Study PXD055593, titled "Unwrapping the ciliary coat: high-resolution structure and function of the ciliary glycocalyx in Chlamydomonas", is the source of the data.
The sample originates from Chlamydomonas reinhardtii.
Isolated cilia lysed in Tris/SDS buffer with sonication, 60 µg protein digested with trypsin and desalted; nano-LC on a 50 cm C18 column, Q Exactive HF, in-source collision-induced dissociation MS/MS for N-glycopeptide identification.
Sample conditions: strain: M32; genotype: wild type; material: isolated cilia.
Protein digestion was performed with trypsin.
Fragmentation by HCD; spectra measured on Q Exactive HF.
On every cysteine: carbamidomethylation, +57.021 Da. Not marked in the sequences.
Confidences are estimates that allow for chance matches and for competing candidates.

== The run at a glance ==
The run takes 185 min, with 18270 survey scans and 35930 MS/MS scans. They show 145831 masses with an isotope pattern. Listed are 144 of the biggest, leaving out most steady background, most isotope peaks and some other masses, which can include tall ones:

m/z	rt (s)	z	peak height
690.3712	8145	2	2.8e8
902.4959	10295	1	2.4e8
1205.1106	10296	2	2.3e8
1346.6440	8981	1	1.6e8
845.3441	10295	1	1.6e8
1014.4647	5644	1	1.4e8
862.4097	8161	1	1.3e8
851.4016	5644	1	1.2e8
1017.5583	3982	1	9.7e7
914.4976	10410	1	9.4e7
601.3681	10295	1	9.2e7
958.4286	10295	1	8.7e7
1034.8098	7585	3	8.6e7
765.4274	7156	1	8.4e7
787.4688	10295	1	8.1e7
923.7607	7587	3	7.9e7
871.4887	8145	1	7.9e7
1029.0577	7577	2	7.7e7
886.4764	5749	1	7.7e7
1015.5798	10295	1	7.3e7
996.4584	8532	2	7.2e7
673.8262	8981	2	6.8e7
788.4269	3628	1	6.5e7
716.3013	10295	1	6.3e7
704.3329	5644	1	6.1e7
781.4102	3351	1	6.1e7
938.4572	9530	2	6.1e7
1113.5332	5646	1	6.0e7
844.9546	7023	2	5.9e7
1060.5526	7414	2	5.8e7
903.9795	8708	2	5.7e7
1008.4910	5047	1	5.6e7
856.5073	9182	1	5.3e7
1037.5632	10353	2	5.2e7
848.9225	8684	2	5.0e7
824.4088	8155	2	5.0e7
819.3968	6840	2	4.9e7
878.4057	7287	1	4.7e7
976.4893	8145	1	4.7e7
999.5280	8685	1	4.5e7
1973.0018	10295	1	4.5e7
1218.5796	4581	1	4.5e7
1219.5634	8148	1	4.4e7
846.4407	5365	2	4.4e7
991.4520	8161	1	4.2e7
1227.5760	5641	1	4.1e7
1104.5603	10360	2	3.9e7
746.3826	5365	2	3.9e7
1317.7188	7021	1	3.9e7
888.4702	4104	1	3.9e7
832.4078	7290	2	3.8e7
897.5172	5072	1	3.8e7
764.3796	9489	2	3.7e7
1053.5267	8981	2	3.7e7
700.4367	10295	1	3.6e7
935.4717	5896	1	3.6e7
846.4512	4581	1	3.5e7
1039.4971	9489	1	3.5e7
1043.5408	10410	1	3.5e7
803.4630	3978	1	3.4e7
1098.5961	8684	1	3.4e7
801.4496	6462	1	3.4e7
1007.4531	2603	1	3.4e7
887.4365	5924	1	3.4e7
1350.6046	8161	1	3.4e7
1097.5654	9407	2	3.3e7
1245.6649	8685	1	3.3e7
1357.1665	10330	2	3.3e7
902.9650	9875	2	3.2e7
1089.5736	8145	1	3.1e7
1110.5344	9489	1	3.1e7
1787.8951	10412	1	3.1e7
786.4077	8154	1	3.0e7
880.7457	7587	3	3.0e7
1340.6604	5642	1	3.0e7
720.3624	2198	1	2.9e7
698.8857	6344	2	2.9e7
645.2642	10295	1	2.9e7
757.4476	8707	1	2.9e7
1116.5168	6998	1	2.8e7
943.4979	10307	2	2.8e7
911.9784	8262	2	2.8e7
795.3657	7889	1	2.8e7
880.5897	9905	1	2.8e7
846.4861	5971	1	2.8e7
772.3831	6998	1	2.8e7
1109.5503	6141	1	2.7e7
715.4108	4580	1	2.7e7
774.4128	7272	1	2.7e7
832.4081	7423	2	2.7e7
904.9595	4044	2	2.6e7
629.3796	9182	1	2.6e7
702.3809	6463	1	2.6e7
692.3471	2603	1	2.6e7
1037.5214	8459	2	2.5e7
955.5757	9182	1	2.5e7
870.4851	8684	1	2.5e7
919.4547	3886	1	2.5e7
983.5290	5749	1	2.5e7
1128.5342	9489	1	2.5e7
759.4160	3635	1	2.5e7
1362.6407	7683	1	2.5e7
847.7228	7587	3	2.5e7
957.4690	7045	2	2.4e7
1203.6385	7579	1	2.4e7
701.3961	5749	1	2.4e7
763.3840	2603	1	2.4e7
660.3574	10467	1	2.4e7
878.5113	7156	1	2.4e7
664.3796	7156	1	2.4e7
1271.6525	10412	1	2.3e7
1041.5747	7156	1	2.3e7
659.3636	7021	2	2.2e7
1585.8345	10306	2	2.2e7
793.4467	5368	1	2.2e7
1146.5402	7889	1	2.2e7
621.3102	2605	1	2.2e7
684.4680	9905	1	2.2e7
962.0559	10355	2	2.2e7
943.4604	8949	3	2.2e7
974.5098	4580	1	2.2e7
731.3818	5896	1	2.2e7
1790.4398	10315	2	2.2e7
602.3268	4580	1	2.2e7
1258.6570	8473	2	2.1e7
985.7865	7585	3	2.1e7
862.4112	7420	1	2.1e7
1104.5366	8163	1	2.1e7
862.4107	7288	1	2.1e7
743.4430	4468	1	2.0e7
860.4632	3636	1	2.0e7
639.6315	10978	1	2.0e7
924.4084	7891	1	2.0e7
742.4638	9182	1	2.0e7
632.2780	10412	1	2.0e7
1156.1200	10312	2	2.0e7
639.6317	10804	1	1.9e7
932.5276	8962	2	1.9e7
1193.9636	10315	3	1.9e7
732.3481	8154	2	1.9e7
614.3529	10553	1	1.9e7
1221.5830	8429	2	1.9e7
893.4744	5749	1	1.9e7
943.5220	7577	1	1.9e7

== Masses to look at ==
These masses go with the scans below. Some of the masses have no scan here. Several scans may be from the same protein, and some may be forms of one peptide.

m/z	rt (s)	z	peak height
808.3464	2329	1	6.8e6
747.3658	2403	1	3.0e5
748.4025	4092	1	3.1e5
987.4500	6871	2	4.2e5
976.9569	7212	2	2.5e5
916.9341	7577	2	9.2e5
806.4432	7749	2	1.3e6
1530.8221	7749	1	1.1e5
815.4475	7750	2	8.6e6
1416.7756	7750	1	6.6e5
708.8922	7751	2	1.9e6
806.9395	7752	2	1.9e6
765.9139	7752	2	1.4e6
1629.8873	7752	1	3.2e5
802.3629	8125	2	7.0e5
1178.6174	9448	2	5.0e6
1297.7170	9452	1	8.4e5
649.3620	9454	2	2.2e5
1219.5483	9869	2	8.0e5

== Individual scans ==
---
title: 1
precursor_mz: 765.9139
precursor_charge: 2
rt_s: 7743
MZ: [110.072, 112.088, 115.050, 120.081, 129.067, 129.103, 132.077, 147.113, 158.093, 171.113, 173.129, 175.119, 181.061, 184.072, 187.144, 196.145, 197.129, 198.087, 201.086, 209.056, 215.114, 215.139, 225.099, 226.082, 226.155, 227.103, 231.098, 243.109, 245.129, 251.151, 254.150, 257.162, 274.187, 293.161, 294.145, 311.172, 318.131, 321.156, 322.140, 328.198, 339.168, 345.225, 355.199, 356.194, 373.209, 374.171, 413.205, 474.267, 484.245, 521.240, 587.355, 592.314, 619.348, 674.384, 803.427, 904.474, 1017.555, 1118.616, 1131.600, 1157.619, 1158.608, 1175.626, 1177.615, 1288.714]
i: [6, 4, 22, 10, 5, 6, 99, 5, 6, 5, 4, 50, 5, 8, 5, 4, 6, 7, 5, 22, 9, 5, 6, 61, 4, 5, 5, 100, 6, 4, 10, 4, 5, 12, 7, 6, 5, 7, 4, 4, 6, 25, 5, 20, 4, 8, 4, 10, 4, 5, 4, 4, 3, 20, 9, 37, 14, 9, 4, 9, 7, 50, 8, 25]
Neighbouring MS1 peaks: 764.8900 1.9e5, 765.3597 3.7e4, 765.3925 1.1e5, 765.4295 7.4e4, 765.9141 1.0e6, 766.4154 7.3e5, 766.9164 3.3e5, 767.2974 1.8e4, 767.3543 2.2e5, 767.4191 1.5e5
Peak assignments:
112.088 Imm-R-NH3
158.093 y1-NH3
171.113 int. IG
175.119 y1
187.144 int. TI-CO
197.129 int. TI-H2O
201.086 int. EA
215.114 a2
215.139 int. TI
225.099 b2-H2O
226.082 b2-NH3
231.098 int. TE
243.109 b2
257.162 y2-NH3
274.187 y2
318.131 int. TES
328.198 a3
339.168 b3-NH3
345.225 y3
356.194 b3
373.209 int. GTIT
474.267 y4
587.355 y5
674.384 y6
803.427 y7
904.474 y8
1017.555 y9
1118.616 y10
1157.619 y11-H2O
1158.608 y11-NH3
1175.626 y11
1288.714 y12
Best hit: NQIGTITESIEAVR - 0.99

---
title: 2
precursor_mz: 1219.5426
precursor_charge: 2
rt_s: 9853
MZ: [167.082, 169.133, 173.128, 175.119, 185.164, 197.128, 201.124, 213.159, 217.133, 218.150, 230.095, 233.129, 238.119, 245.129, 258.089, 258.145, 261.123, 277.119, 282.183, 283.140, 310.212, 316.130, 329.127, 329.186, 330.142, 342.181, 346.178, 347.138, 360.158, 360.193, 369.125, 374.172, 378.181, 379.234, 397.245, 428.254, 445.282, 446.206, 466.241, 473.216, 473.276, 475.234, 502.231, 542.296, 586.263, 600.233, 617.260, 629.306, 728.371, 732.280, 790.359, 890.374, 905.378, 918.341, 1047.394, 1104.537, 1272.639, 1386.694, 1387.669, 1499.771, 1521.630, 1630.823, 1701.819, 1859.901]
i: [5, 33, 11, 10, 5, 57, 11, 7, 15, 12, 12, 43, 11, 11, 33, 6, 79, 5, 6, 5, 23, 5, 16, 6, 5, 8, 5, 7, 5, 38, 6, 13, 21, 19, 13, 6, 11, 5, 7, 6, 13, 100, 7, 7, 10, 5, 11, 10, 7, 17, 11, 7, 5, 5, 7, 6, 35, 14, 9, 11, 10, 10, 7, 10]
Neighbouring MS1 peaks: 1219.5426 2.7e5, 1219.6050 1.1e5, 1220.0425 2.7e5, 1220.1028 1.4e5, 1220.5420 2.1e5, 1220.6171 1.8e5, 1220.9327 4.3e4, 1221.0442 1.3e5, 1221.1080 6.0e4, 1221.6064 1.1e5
Peak assignments:
169.133 int. PV-CO
185.164 int. VI-CO
197.128 int. PV
201.124 y2-NH3
213.159 int. VI
217.133 int. PF-CO
218.150 y2
230.095 int. PC-CO
233.129 a2
245.129 int. PF
258.089 int. PC
261.123 b2
277.119 int. FE
310.212 int. PVI
316.130 int. WE
329.127 int. PCA
342.181 b3-H2O
360.158 int. DPF
360.193 b3
374.172 int. PFE
378.181 y3
397.245 int. PVIS
445.282 a4
473.276 b4
475.234 y4
502.231 int. PFEQ
542.296 b5-H2O
586.263 y5-H2O
617.260 int. PFEQD
732.280 int. PFEQDD
790.359 y6
905.378 y7
1521.630 y12
Best hit: YPVISIEDPFEQDDWEPCAK - 0.90

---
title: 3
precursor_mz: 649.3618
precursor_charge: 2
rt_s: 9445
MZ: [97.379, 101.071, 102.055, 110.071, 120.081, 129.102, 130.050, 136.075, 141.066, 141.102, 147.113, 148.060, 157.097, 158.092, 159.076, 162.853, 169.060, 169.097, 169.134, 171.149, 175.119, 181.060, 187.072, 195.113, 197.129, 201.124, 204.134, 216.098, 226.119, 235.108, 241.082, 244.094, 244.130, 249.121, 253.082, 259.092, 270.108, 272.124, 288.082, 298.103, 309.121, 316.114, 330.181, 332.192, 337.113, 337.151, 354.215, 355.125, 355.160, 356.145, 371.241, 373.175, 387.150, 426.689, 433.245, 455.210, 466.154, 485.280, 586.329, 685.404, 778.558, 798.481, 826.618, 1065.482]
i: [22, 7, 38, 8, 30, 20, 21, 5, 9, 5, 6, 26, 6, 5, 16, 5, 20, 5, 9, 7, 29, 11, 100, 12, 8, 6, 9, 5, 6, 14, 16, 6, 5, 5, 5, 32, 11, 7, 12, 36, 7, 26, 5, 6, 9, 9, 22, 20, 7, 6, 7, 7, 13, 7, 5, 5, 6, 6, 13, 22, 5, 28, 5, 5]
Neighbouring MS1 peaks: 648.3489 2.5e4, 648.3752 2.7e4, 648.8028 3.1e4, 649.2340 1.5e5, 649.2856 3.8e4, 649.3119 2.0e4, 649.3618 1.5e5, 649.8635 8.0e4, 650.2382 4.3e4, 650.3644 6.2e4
Peak assignments:
129.102 a2
157.097 b2
158.092 y1-NH3
175.119 y1
244.130 a3
272.124 b3
288.082 int. GDD
354.215 y3-NH3
371.241 y3
387.150 b4
485.280 y4
586.329 y5
685.404 y6
798.481 y7
Best hit: VGDDILVTNPVR - 0.99

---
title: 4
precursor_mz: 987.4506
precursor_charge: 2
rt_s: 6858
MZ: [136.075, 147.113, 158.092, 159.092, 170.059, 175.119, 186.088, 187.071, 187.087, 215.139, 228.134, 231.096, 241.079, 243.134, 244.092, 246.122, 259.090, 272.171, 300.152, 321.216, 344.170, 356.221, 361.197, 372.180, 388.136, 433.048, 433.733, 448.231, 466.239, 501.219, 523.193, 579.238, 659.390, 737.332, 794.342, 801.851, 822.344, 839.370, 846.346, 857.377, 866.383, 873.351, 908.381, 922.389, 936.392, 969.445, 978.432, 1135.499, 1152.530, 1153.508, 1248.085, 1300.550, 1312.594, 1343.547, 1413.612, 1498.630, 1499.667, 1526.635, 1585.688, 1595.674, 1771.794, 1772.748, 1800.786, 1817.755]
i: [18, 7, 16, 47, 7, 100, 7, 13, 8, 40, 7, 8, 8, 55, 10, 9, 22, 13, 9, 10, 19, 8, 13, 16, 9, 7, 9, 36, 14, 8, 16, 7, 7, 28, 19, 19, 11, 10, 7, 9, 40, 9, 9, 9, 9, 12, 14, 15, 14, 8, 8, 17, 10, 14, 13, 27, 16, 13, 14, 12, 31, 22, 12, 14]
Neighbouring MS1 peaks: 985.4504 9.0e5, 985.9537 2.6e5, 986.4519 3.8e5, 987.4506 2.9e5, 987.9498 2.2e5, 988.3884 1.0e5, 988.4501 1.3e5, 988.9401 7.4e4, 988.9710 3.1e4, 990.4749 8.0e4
Peak assignments:
136.075 Imm-Y
158.092 y1-NH3
159.092 Imm-W
175.119 y1
186.088 int. NA
187.071 int. GE
215.139 a2
231.096 int. EE-CO
241.079 int. EE-H2O
243.134 b2
244.092 int. EN
259.090 int. EE
300.152 int. LGE
344.170 y2-NH3
361.197 y2
372.180 b3
448.231 y3
523.193 b4
801.851 y14++
822.344 b7
857.377 y15-H2O++
866.383 y15++
922.389 y16-NH3++
936.392 b8
978.432 parent-H2O++
1135.499 y10-NH3
1152.530 y10
1526.635 b14
1585.688 y14-NH3
1595.674 b15-H2O
Best hit: IEEELGENAVYAGESWR with a sodium ion in place of a proton (+21.982 Da) (unlocalised) - 0.90

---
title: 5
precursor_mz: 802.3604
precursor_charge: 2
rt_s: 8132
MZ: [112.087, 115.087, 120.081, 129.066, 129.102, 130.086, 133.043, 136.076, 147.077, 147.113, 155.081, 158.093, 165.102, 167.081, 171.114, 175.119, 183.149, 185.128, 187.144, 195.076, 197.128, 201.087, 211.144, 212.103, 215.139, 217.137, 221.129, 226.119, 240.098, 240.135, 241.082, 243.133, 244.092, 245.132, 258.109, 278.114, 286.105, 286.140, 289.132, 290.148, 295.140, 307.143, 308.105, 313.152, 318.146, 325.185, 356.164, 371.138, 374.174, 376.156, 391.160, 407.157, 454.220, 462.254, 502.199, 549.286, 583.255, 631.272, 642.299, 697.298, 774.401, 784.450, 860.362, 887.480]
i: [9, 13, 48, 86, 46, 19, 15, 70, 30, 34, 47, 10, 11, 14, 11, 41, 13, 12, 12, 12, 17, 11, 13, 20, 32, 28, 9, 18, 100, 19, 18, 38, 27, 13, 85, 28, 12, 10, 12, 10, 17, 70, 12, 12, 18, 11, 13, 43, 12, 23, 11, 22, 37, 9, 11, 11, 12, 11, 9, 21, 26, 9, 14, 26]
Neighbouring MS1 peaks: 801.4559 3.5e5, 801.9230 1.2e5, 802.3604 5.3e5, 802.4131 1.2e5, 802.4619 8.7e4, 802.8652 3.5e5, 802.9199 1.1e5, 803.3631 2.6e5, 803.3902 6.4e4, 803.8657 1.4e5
Peak assignments:
120.081 Imm-F
129.102 y1-H2O
130.086 y1-NH3
133.043 Imm-C(cam)
136.076 Imm-Y
147.113 y1
240.098 b2-H2O
241.082 b2-NH3
258.109 b2
289.132 y2-H2O
307.143 y2
356.164 int. MLE-H2O
371.138 b3-H2O
374.174 int. MLE
391.160 int. NEF
407.157 int. YNE
583.255 y4
631.272 b5
697.298 y5
860.362 y6
Best hit: EQMLELYNEFCK - 0.99

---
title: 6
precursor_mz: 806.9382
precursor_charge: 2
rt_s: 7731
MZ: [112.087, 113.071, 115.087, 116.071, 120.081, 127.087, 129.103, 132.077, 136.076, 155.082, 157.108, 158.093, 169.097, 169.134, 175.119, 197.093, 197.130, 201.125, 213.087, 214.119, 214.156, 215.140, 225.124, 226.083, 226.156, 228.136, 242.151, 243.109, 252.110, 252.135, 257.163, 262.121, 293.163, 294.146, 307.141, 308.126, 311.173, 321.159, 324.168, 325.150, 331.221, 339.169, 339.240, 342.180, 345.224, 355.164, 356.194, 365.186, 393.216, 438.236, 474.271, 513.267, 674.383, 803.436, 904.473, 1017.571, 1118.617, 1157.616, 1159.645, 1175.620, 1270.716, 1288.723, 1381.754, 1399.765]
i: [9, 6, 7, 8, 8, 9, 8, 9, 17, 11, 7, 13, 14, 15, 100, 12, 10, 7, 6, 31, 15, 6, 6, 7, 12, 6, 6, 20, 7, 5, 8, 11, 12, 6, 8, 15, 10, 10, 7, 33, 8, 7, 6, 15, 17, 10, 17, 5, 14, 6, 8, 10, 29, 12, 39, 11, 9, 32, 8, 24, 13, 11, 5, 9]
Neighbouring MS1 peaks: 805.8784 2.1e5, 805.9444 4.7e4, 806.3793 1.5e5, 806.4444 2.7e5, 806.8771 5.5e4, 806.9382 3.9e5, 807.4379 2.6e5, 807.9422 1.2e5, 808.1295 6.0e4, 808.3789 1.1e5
Against scan 1, the neutral mass is about 82.05 Da heavier. The peaks in common include scan 1's y4, y6, y7, y8, y9, y10, y11 and y12. Moved by the same mass: scan 1's b2 to 325.150 (b3 here), b3 to 438.236 (b4 here).
Peak assignments:
112.087 Imm-R-NH3
157.108 y1-H2O
158.093 y1-NH3
175.119 y1
197.093 b2-NH3
197.130 int. Q(-nh3)I-CO
201.125 int. SI
214.119 b2
215.140 int. TI
225.124 int. Q(-nh3)I
226.083 int. NQ(-nh3)
257.163 y2-NH3
307.141 b3-H2O
308.126 b3-NH3
325.150 b3
339.169 int. NQ(-nh3)I
345.224 y3
393.216 y7-H2O++
438.236 b4
474.271 y4
674.383 y6
803.436 y7
904.473 y8
1017.571 y9
1118.617 y10
1157.616 y11-H2O
1175.620 y11
1270.716 y12-H2O
1288.723 y12
1381.754 y13-H2O
1399.765 y13
Best hit: VNQ(-nh3)IGTITESIEAVR - 0.60 or VN(-nh3)QIGTITESIEAVR - 0.10 or anything else - 0.30

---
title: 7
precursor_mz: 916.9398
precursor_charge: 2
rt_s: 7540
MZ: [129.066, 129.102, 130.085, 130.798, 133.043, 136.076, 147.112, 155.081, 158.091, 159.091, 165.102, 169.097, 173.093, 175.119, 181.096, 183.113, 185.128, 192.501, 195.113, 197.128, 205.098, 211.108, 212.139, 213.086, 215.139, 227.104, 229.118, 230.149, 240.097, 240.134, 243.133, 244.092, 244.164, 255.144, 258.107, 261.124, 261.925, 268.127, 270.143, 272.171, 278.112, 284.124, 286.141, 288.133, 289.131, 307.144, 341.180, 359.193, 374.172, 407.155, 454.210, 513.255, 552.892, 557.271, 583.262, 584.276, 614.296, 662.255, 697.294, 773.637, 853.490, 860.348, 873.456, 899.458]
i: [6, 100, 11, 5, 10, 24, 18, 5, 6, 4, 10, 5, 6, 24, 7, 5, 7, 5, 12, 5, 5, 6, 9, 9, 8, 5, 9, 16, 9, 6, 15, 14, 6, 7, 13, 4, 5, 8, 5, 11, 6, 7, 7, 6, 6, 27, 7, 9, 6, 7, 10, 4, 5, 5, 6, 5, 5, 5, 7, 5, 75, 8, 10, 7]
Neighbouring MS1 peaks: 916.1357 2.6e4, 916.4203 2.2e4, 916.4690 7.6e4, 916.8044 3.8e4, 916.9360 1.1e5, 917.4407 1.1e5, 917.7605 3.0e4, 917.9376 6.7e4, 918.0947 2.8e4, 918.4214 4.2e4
Against scan 5, the neutral mass is about 229.16 Da heavier. The peaks in common include scan 5's y1, y2, y4, y5 and y6.
Peak assignments:
129.102 y1-H2O
130.085 y1-NH3
133.043 Imm-C(cam)
136.076 Imm-Y
147.112 y1
212.139 b2-H2O
230.149 b2
289.131 y2-H2O
307.144 y2
341.180 b3-H2O
359.193 b3
374.172 int. MLE
407.155 int. YNE
454.210 y3
583.262 y4
697.294 y5
860.348 y6
Best hit: TKEQMLELYNEFCK - 0.99

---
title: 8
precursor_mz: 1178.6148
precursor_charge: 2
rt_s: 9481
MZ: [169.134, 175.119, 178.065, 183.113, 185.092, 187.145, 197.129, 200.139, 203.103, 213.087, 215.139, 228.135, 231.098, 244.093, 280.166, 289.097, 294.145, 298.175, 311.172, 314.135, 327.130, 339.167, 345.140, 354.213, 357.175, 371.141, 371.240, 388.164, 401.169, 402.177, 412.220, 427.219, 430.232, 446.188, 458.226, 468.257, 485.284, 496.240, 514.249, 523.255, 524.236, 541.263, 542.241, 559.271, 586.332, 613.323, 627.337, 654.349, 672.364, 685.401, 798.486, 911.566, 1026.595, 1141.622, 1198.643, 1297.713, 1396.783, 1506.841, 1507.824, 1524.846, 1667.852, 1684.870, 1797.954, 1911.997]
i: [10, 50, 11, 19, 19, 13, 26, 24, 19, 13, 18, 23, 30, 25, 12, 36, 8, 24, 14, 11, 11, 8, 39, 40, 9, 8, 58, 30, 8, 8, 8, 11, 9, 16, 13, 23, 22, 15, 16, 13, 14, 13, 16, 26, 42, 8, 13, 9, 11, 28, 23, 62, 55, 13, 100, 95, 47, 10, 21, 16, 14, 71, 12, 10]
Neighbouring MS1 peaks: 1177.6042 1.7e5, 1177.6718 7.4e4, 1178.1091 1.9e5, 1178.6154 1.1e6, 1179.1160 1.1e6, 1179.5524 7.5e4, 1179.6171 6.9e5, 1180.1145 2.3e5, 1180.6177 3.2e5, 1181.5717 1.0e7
Compared with scan 3, this peptide measures about 1058.51 Da heavier. The peaks in common include that scan's y1, y3, y4, y5, y6 and y7.
Peak assignments:
175.119 y1
185.092 int. TT-H2O
187.145 a2
197.129 b2-H2O
200.139 int. NI-CO
203.103 int. TT
213.087 int. TE-H2O
215.139 b2
228.135 int. NI
231.098 int. TE
244.093 int. EN
289.097 int. CQ
298.175 b3-H2O
311.172 int. NPV
327.130 int. TEN-H2O
339.167 int. ENI-H2O
345.140 int. TEN
354.213 y3-NH3
357.175 int. ENI
371.240 y3
388.164 int. NIC
401.169 int. GDDI
412.220 int. VTNP
427.219 b4-H2O
446.188 int. TTEN
458.226 int. TENI
468.257 y4-NH3
485.284 y4
541.263 b5-H2O
542.241 b5-NH3
559.271 b5
586.332 y5
654.349 b6-H2O
685.401 y6
798.486 y7
911.566 y8
1026.595 y9
1141.622 y10
1198.643 y11
1297.713 y12
1396.783 y13
1506.841 y14-H2O
1507.824 y14-NH3
1524.846 y14
1667.852 y15-NH3
1684.870 y15
1797.954 y16
1911.997 y17
Best hit: LTTENICQVVGDDILVTNPVR - 0.99

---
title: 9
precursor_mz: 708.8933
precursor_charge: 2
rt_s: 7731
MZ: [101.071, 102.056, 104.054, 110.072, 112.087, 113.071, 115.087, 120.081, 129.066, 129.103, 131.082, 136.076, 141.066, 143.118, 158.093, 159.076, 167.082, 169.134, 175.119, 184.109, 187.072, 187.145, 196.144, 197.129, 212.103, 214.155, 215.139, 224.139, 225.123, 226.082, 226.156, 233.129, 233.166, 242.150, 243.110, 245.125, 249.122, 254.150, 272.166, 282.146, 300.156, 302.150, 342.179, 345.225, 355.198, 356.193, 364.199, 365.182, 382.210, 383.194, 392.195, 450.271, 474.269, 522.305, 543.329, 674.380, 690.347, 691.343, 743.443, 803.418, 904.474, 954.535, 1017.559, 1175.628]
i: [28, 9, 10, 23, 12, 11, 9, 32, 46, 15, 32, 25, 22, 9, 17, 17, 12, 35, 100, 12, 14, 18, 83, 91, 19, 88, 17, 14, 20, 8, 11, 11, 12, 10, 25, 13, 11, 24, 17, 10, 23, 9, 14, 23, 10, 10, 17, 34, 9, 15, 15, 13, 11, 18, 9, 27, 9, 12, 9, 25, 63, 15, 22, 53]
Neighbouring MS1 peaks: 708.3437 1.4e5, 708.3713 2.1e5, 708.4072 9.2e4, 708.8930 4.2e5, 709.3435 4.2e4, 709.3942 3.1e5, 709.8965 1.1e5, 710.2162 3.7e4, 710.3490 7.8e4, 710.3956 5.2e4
Against scan 1, the neutral mass is about 114.04 Da lighter. The two peak together, so the shorter may have broken off the longer in the ion source. The peaks in common include scan 1's y1, y3, y4, y6, y7, y8, y9 and y11. Moved by the same mass: scan 1's b3 to 242.150 (b2 here).
Peak assignments:
101.071 a1
102.056 Imm-E
112.087 Imm-R-NH3
158.093 y1-NH3
175.119 y1
214.155 a2
224.139 b2-H2O
225.123 b2-NH3
242.150 b2
282.146 b3-NH3
300.156 int. EAV
345.225 y3
382.210 b4-H2O
383.194 b4-NH3
474.269 y4
674.380 y6
803.418 y7
904.474 y8
1017.559 y9
1175.628 y11
Best hit: QIGTITESIEAVR - 0.99

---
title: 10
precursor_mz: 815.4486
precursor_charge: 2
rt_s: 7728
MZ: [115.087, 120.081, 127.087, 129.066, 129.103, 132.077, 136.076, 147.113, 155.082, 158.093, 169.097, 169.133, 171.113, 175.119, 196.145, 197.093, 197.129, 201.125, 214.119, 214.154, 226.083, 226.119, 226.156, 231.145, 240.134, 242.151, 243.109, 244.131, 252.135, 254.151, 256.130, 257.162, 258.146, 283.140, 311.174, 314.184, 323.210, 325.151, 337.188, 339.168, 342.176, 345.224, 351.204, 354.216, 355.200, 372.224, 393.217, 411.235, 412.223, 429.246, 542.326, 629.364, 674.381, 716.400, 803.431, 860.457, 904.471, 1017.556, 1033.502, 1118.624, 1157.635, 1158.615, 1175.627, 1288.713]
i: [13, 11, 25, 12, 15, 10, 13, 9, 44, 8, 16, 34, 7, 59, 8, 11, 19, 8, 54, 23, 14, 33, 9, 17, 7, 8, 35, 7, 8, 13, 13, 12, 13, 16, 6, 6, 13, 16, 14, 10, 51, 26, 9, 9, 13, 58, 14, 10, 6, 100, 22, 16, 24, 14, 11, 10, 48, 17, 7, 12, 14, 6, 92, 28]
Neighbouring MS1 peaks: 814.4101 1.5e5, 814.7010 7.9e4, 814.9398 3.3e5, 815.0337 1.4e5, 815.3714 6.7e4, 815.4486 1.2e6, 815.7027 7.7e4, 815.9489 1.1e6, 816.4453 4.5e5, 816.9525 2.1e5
Relative to scan 1, this peptide measures about 99.07 Da heavier. Shared peaks include that scan's y1, y3, y6, y7, y8, y9, y11 and y12. Shifted by that mass: scan 1's b2 to 342.176 (b3 here).
Peak assignments:
158.093 y1-NH3
175.119 y1
197.093 b2-NH3
214.119 b2
257.162 y2-NH3
314.184 a3
325.151 b3-NH3
342.176 b3
345.224 y3
393.217 y7-H2O++
674.381 y6
803.431 y7
904.471 y8
1017.556 y9
1175.627 y11
1288.713 y12
Best hit: VNQIGTITESIEAVR - 0.99

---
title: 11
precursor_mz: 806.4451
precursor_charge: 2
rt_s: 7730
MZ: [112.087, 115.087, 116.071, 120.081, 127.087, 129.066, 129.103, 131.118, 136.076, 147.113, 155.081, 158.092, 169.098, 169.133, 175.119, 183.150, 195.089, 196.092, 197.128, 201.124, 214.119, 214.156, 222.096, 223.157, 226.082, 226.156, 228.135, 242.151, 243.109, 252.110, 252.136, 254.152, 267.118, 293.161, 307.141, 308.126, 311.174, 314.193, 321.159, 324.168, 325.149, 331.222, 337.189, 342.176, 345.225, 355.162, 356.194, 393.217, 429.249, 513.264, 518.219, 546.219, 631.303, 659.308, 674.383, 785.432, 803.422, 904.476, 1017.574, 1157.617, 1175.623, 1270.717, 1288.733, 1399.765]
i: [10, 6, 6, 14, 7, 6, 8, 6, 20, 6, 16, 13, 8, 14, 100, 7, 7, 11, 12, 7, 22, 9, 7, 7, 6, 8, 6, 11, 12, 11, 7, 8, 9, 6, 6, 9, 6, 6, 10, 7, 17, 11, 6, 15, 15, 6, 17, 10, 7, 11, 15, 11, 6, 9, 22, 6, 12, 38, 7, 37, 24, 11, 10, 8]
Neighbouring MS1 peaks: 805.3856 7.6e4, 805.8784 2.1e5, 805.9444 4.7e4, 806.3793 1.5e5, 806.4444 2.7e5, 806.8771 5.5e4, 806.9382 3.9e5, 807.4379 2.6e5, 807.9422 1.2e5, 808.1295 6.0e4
Compared with scan 10, this peptide measures about 18.01 Da lighter. The peaks in common include scan 10's b2, b3, y1, y3, y6, y7 and y8. Moved by the same mass: scan 10's y11 to 1157.617, y12 to 1270.717.
Peak assignments:
112.087 Imm-R-NH3
158.092 y1-NH3
169.133 int. T(-h2o)I-CO
175.119 y1
197.128 int. T(-h2o)I
201.124 int. SI
214.119 b2
214.156 int. QI-CO
242.151 int. QI
243.109 int. NQ
254.152 int. IGT(-h2o)
324.168 b3-H2O
325.149 b3-NH3
342.176 b3
345.225 y3
356.194 int. NQI
393.217 y7-H2O++
674.383 y6
803.422 y7
904.476 y8
1157.617 y11
1270.717 y12
Best hit: VNQIGT(-h2o)ITESIEAVR - 0.85 or anything else - 0.15

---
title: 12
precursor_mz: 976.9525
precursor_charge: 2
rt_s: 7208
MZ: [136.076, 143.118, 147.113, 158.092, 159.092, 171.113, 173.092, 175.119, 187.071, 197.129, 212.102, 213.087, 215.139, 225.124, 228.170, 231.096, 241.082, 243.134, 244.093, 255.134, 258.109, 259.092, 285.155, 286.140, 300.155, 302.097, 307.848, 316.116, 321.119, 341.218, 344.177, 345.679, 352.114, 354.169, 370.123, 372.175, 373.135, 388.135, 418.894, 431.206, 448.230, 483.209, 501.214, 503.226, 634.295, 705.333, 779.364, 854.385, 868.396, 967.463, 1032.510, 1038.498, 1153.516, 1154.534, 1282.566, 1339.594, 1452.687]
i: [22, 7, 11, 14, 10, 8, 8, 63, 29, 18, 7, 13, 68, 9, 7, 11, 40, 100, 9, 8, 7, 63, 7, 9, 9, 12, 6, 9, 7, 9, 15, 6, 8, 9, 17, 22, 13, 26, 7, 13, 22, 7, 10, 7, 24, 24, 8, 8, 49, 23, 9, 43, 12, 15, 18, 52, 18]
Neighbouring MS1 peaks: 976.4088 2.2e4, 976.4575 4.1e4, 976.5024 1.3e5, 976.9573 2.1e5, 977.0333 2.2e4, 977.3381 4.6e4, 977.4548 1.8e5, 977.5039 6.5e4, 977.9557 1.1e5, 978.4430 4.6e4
Relative to scan 4, this peptide measures about 21.00 Da lighter. Shared peaks include that scan's b2, b3, y1 and y3.
Peak assignments:
136.076 Imm-Y
143.118 int. LG-CO
158.092 y1-NH3
159.092 Imm-W
171.113 int. LG
175.119 y1
187.071 int. GE
215.139 a2
225.124 b2-H2O
231.096 int. EE-CO
241.082 int. EE-H2O
243.134 b2
258.109 int. AGE
259.092 int. EE
286.140 int. N(deam)AV
300.155 int. ELG
302.097 int. GEN(deam)
316.116 int. EN(deam)A
344.177 a3
354.169 b3-H2O
370.123 int. EEE-H2O
372.175 b3
373.135 int. GEN(deam)A
388.135 int. EEE
431.206 y3-NH3
448.230 y3
483.209 b4-H2O
501.214 b4
634.295 y5
705.333 y6
868.396 y7
967.463 y8
1038.498 y9
1153.516 y10
1282.566 y11
1339.594 y12
1452.687 y13
Best hit: IEEELGEN(deam)AVYAGESWR - 0.99

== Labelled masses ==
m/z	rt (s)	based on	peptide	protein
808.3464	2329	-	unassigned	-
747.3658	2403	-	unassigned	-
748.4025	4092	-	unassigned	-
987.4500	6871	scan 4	IEEELGENAVYAGESWR with a sodium ion in place of a proton (+21.982 Da) (unlocalised)	phosphopyruvate hydratase (A8JH98)
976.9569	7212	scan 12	IEEELGEN(deam)AVYAGESWR	phosphopyruvate hydratase (A8JH98)
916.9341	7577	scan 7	TKEQMLELYNEFCK	phosphopyruvate hydratase (A8JH98)
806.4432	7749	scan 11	VNQIGT(-h2o)ITESIEAVR	phosphopyruvate hydratase (A8JH98)
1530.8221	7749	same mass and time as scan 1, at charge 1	NQIGTITESIEAVR	phosphopyruvate hydratase (A8JH98)
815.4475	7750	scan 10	VNQIGTITESIEAVR	phosphopyruvate hydratase (A8JH98)
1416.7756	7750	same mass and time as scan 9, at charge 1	QIGTITESIEAVR	phosphopyruvate hydratase (A8JH98)
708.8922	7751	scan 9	QIGTITESIEAVR	phosphopyruvate hydratase (A8JH98)
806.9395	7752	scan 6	VNQ(-nh3)IGTITESIEAVR (uncertain)	phosphopyruvate hydratase (A8JH98), if the peptide is right
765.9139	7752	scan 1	NQIGTITESIEAVR	phosphopyruvate hydratase (A8JH98)
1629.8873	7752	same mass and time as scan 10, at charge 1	VNQIGTITESIEAVR	phosphopyruvate hydratase (A8JH98)
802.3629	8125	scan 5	EQMLELYNEFCK	phosphopyruvate hydratase (A8JH98)
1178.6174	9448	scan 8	LTTENICQVVGDDILVTNPVR	phosphopyruvate hydratase (A8JH98)
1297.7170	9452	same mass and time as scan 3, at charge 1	VGDDILVTNPVR	phosphopyruvate hydratase (A8JH98)
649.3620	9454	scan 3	VGDDILVTNPVR	phosphopyruvate hydratase (A8JH98)
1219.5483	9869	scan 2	YPVISIEDPFEQDDWEPCAK	phosphopyruvate hydratase (A8JH98)

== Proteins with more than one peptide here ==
- Scans 1, 2, 3, 4, 5, 7, 8, 9, 10, 11 and 12: 9 peptides of phosphopyruvate hydratase (CHLRE_12g513200v5, A8JH98). These scans cover residues 316-329, 331-371, 388-402 and 457-473 of its 477 residues. Scan 6 may belong here too.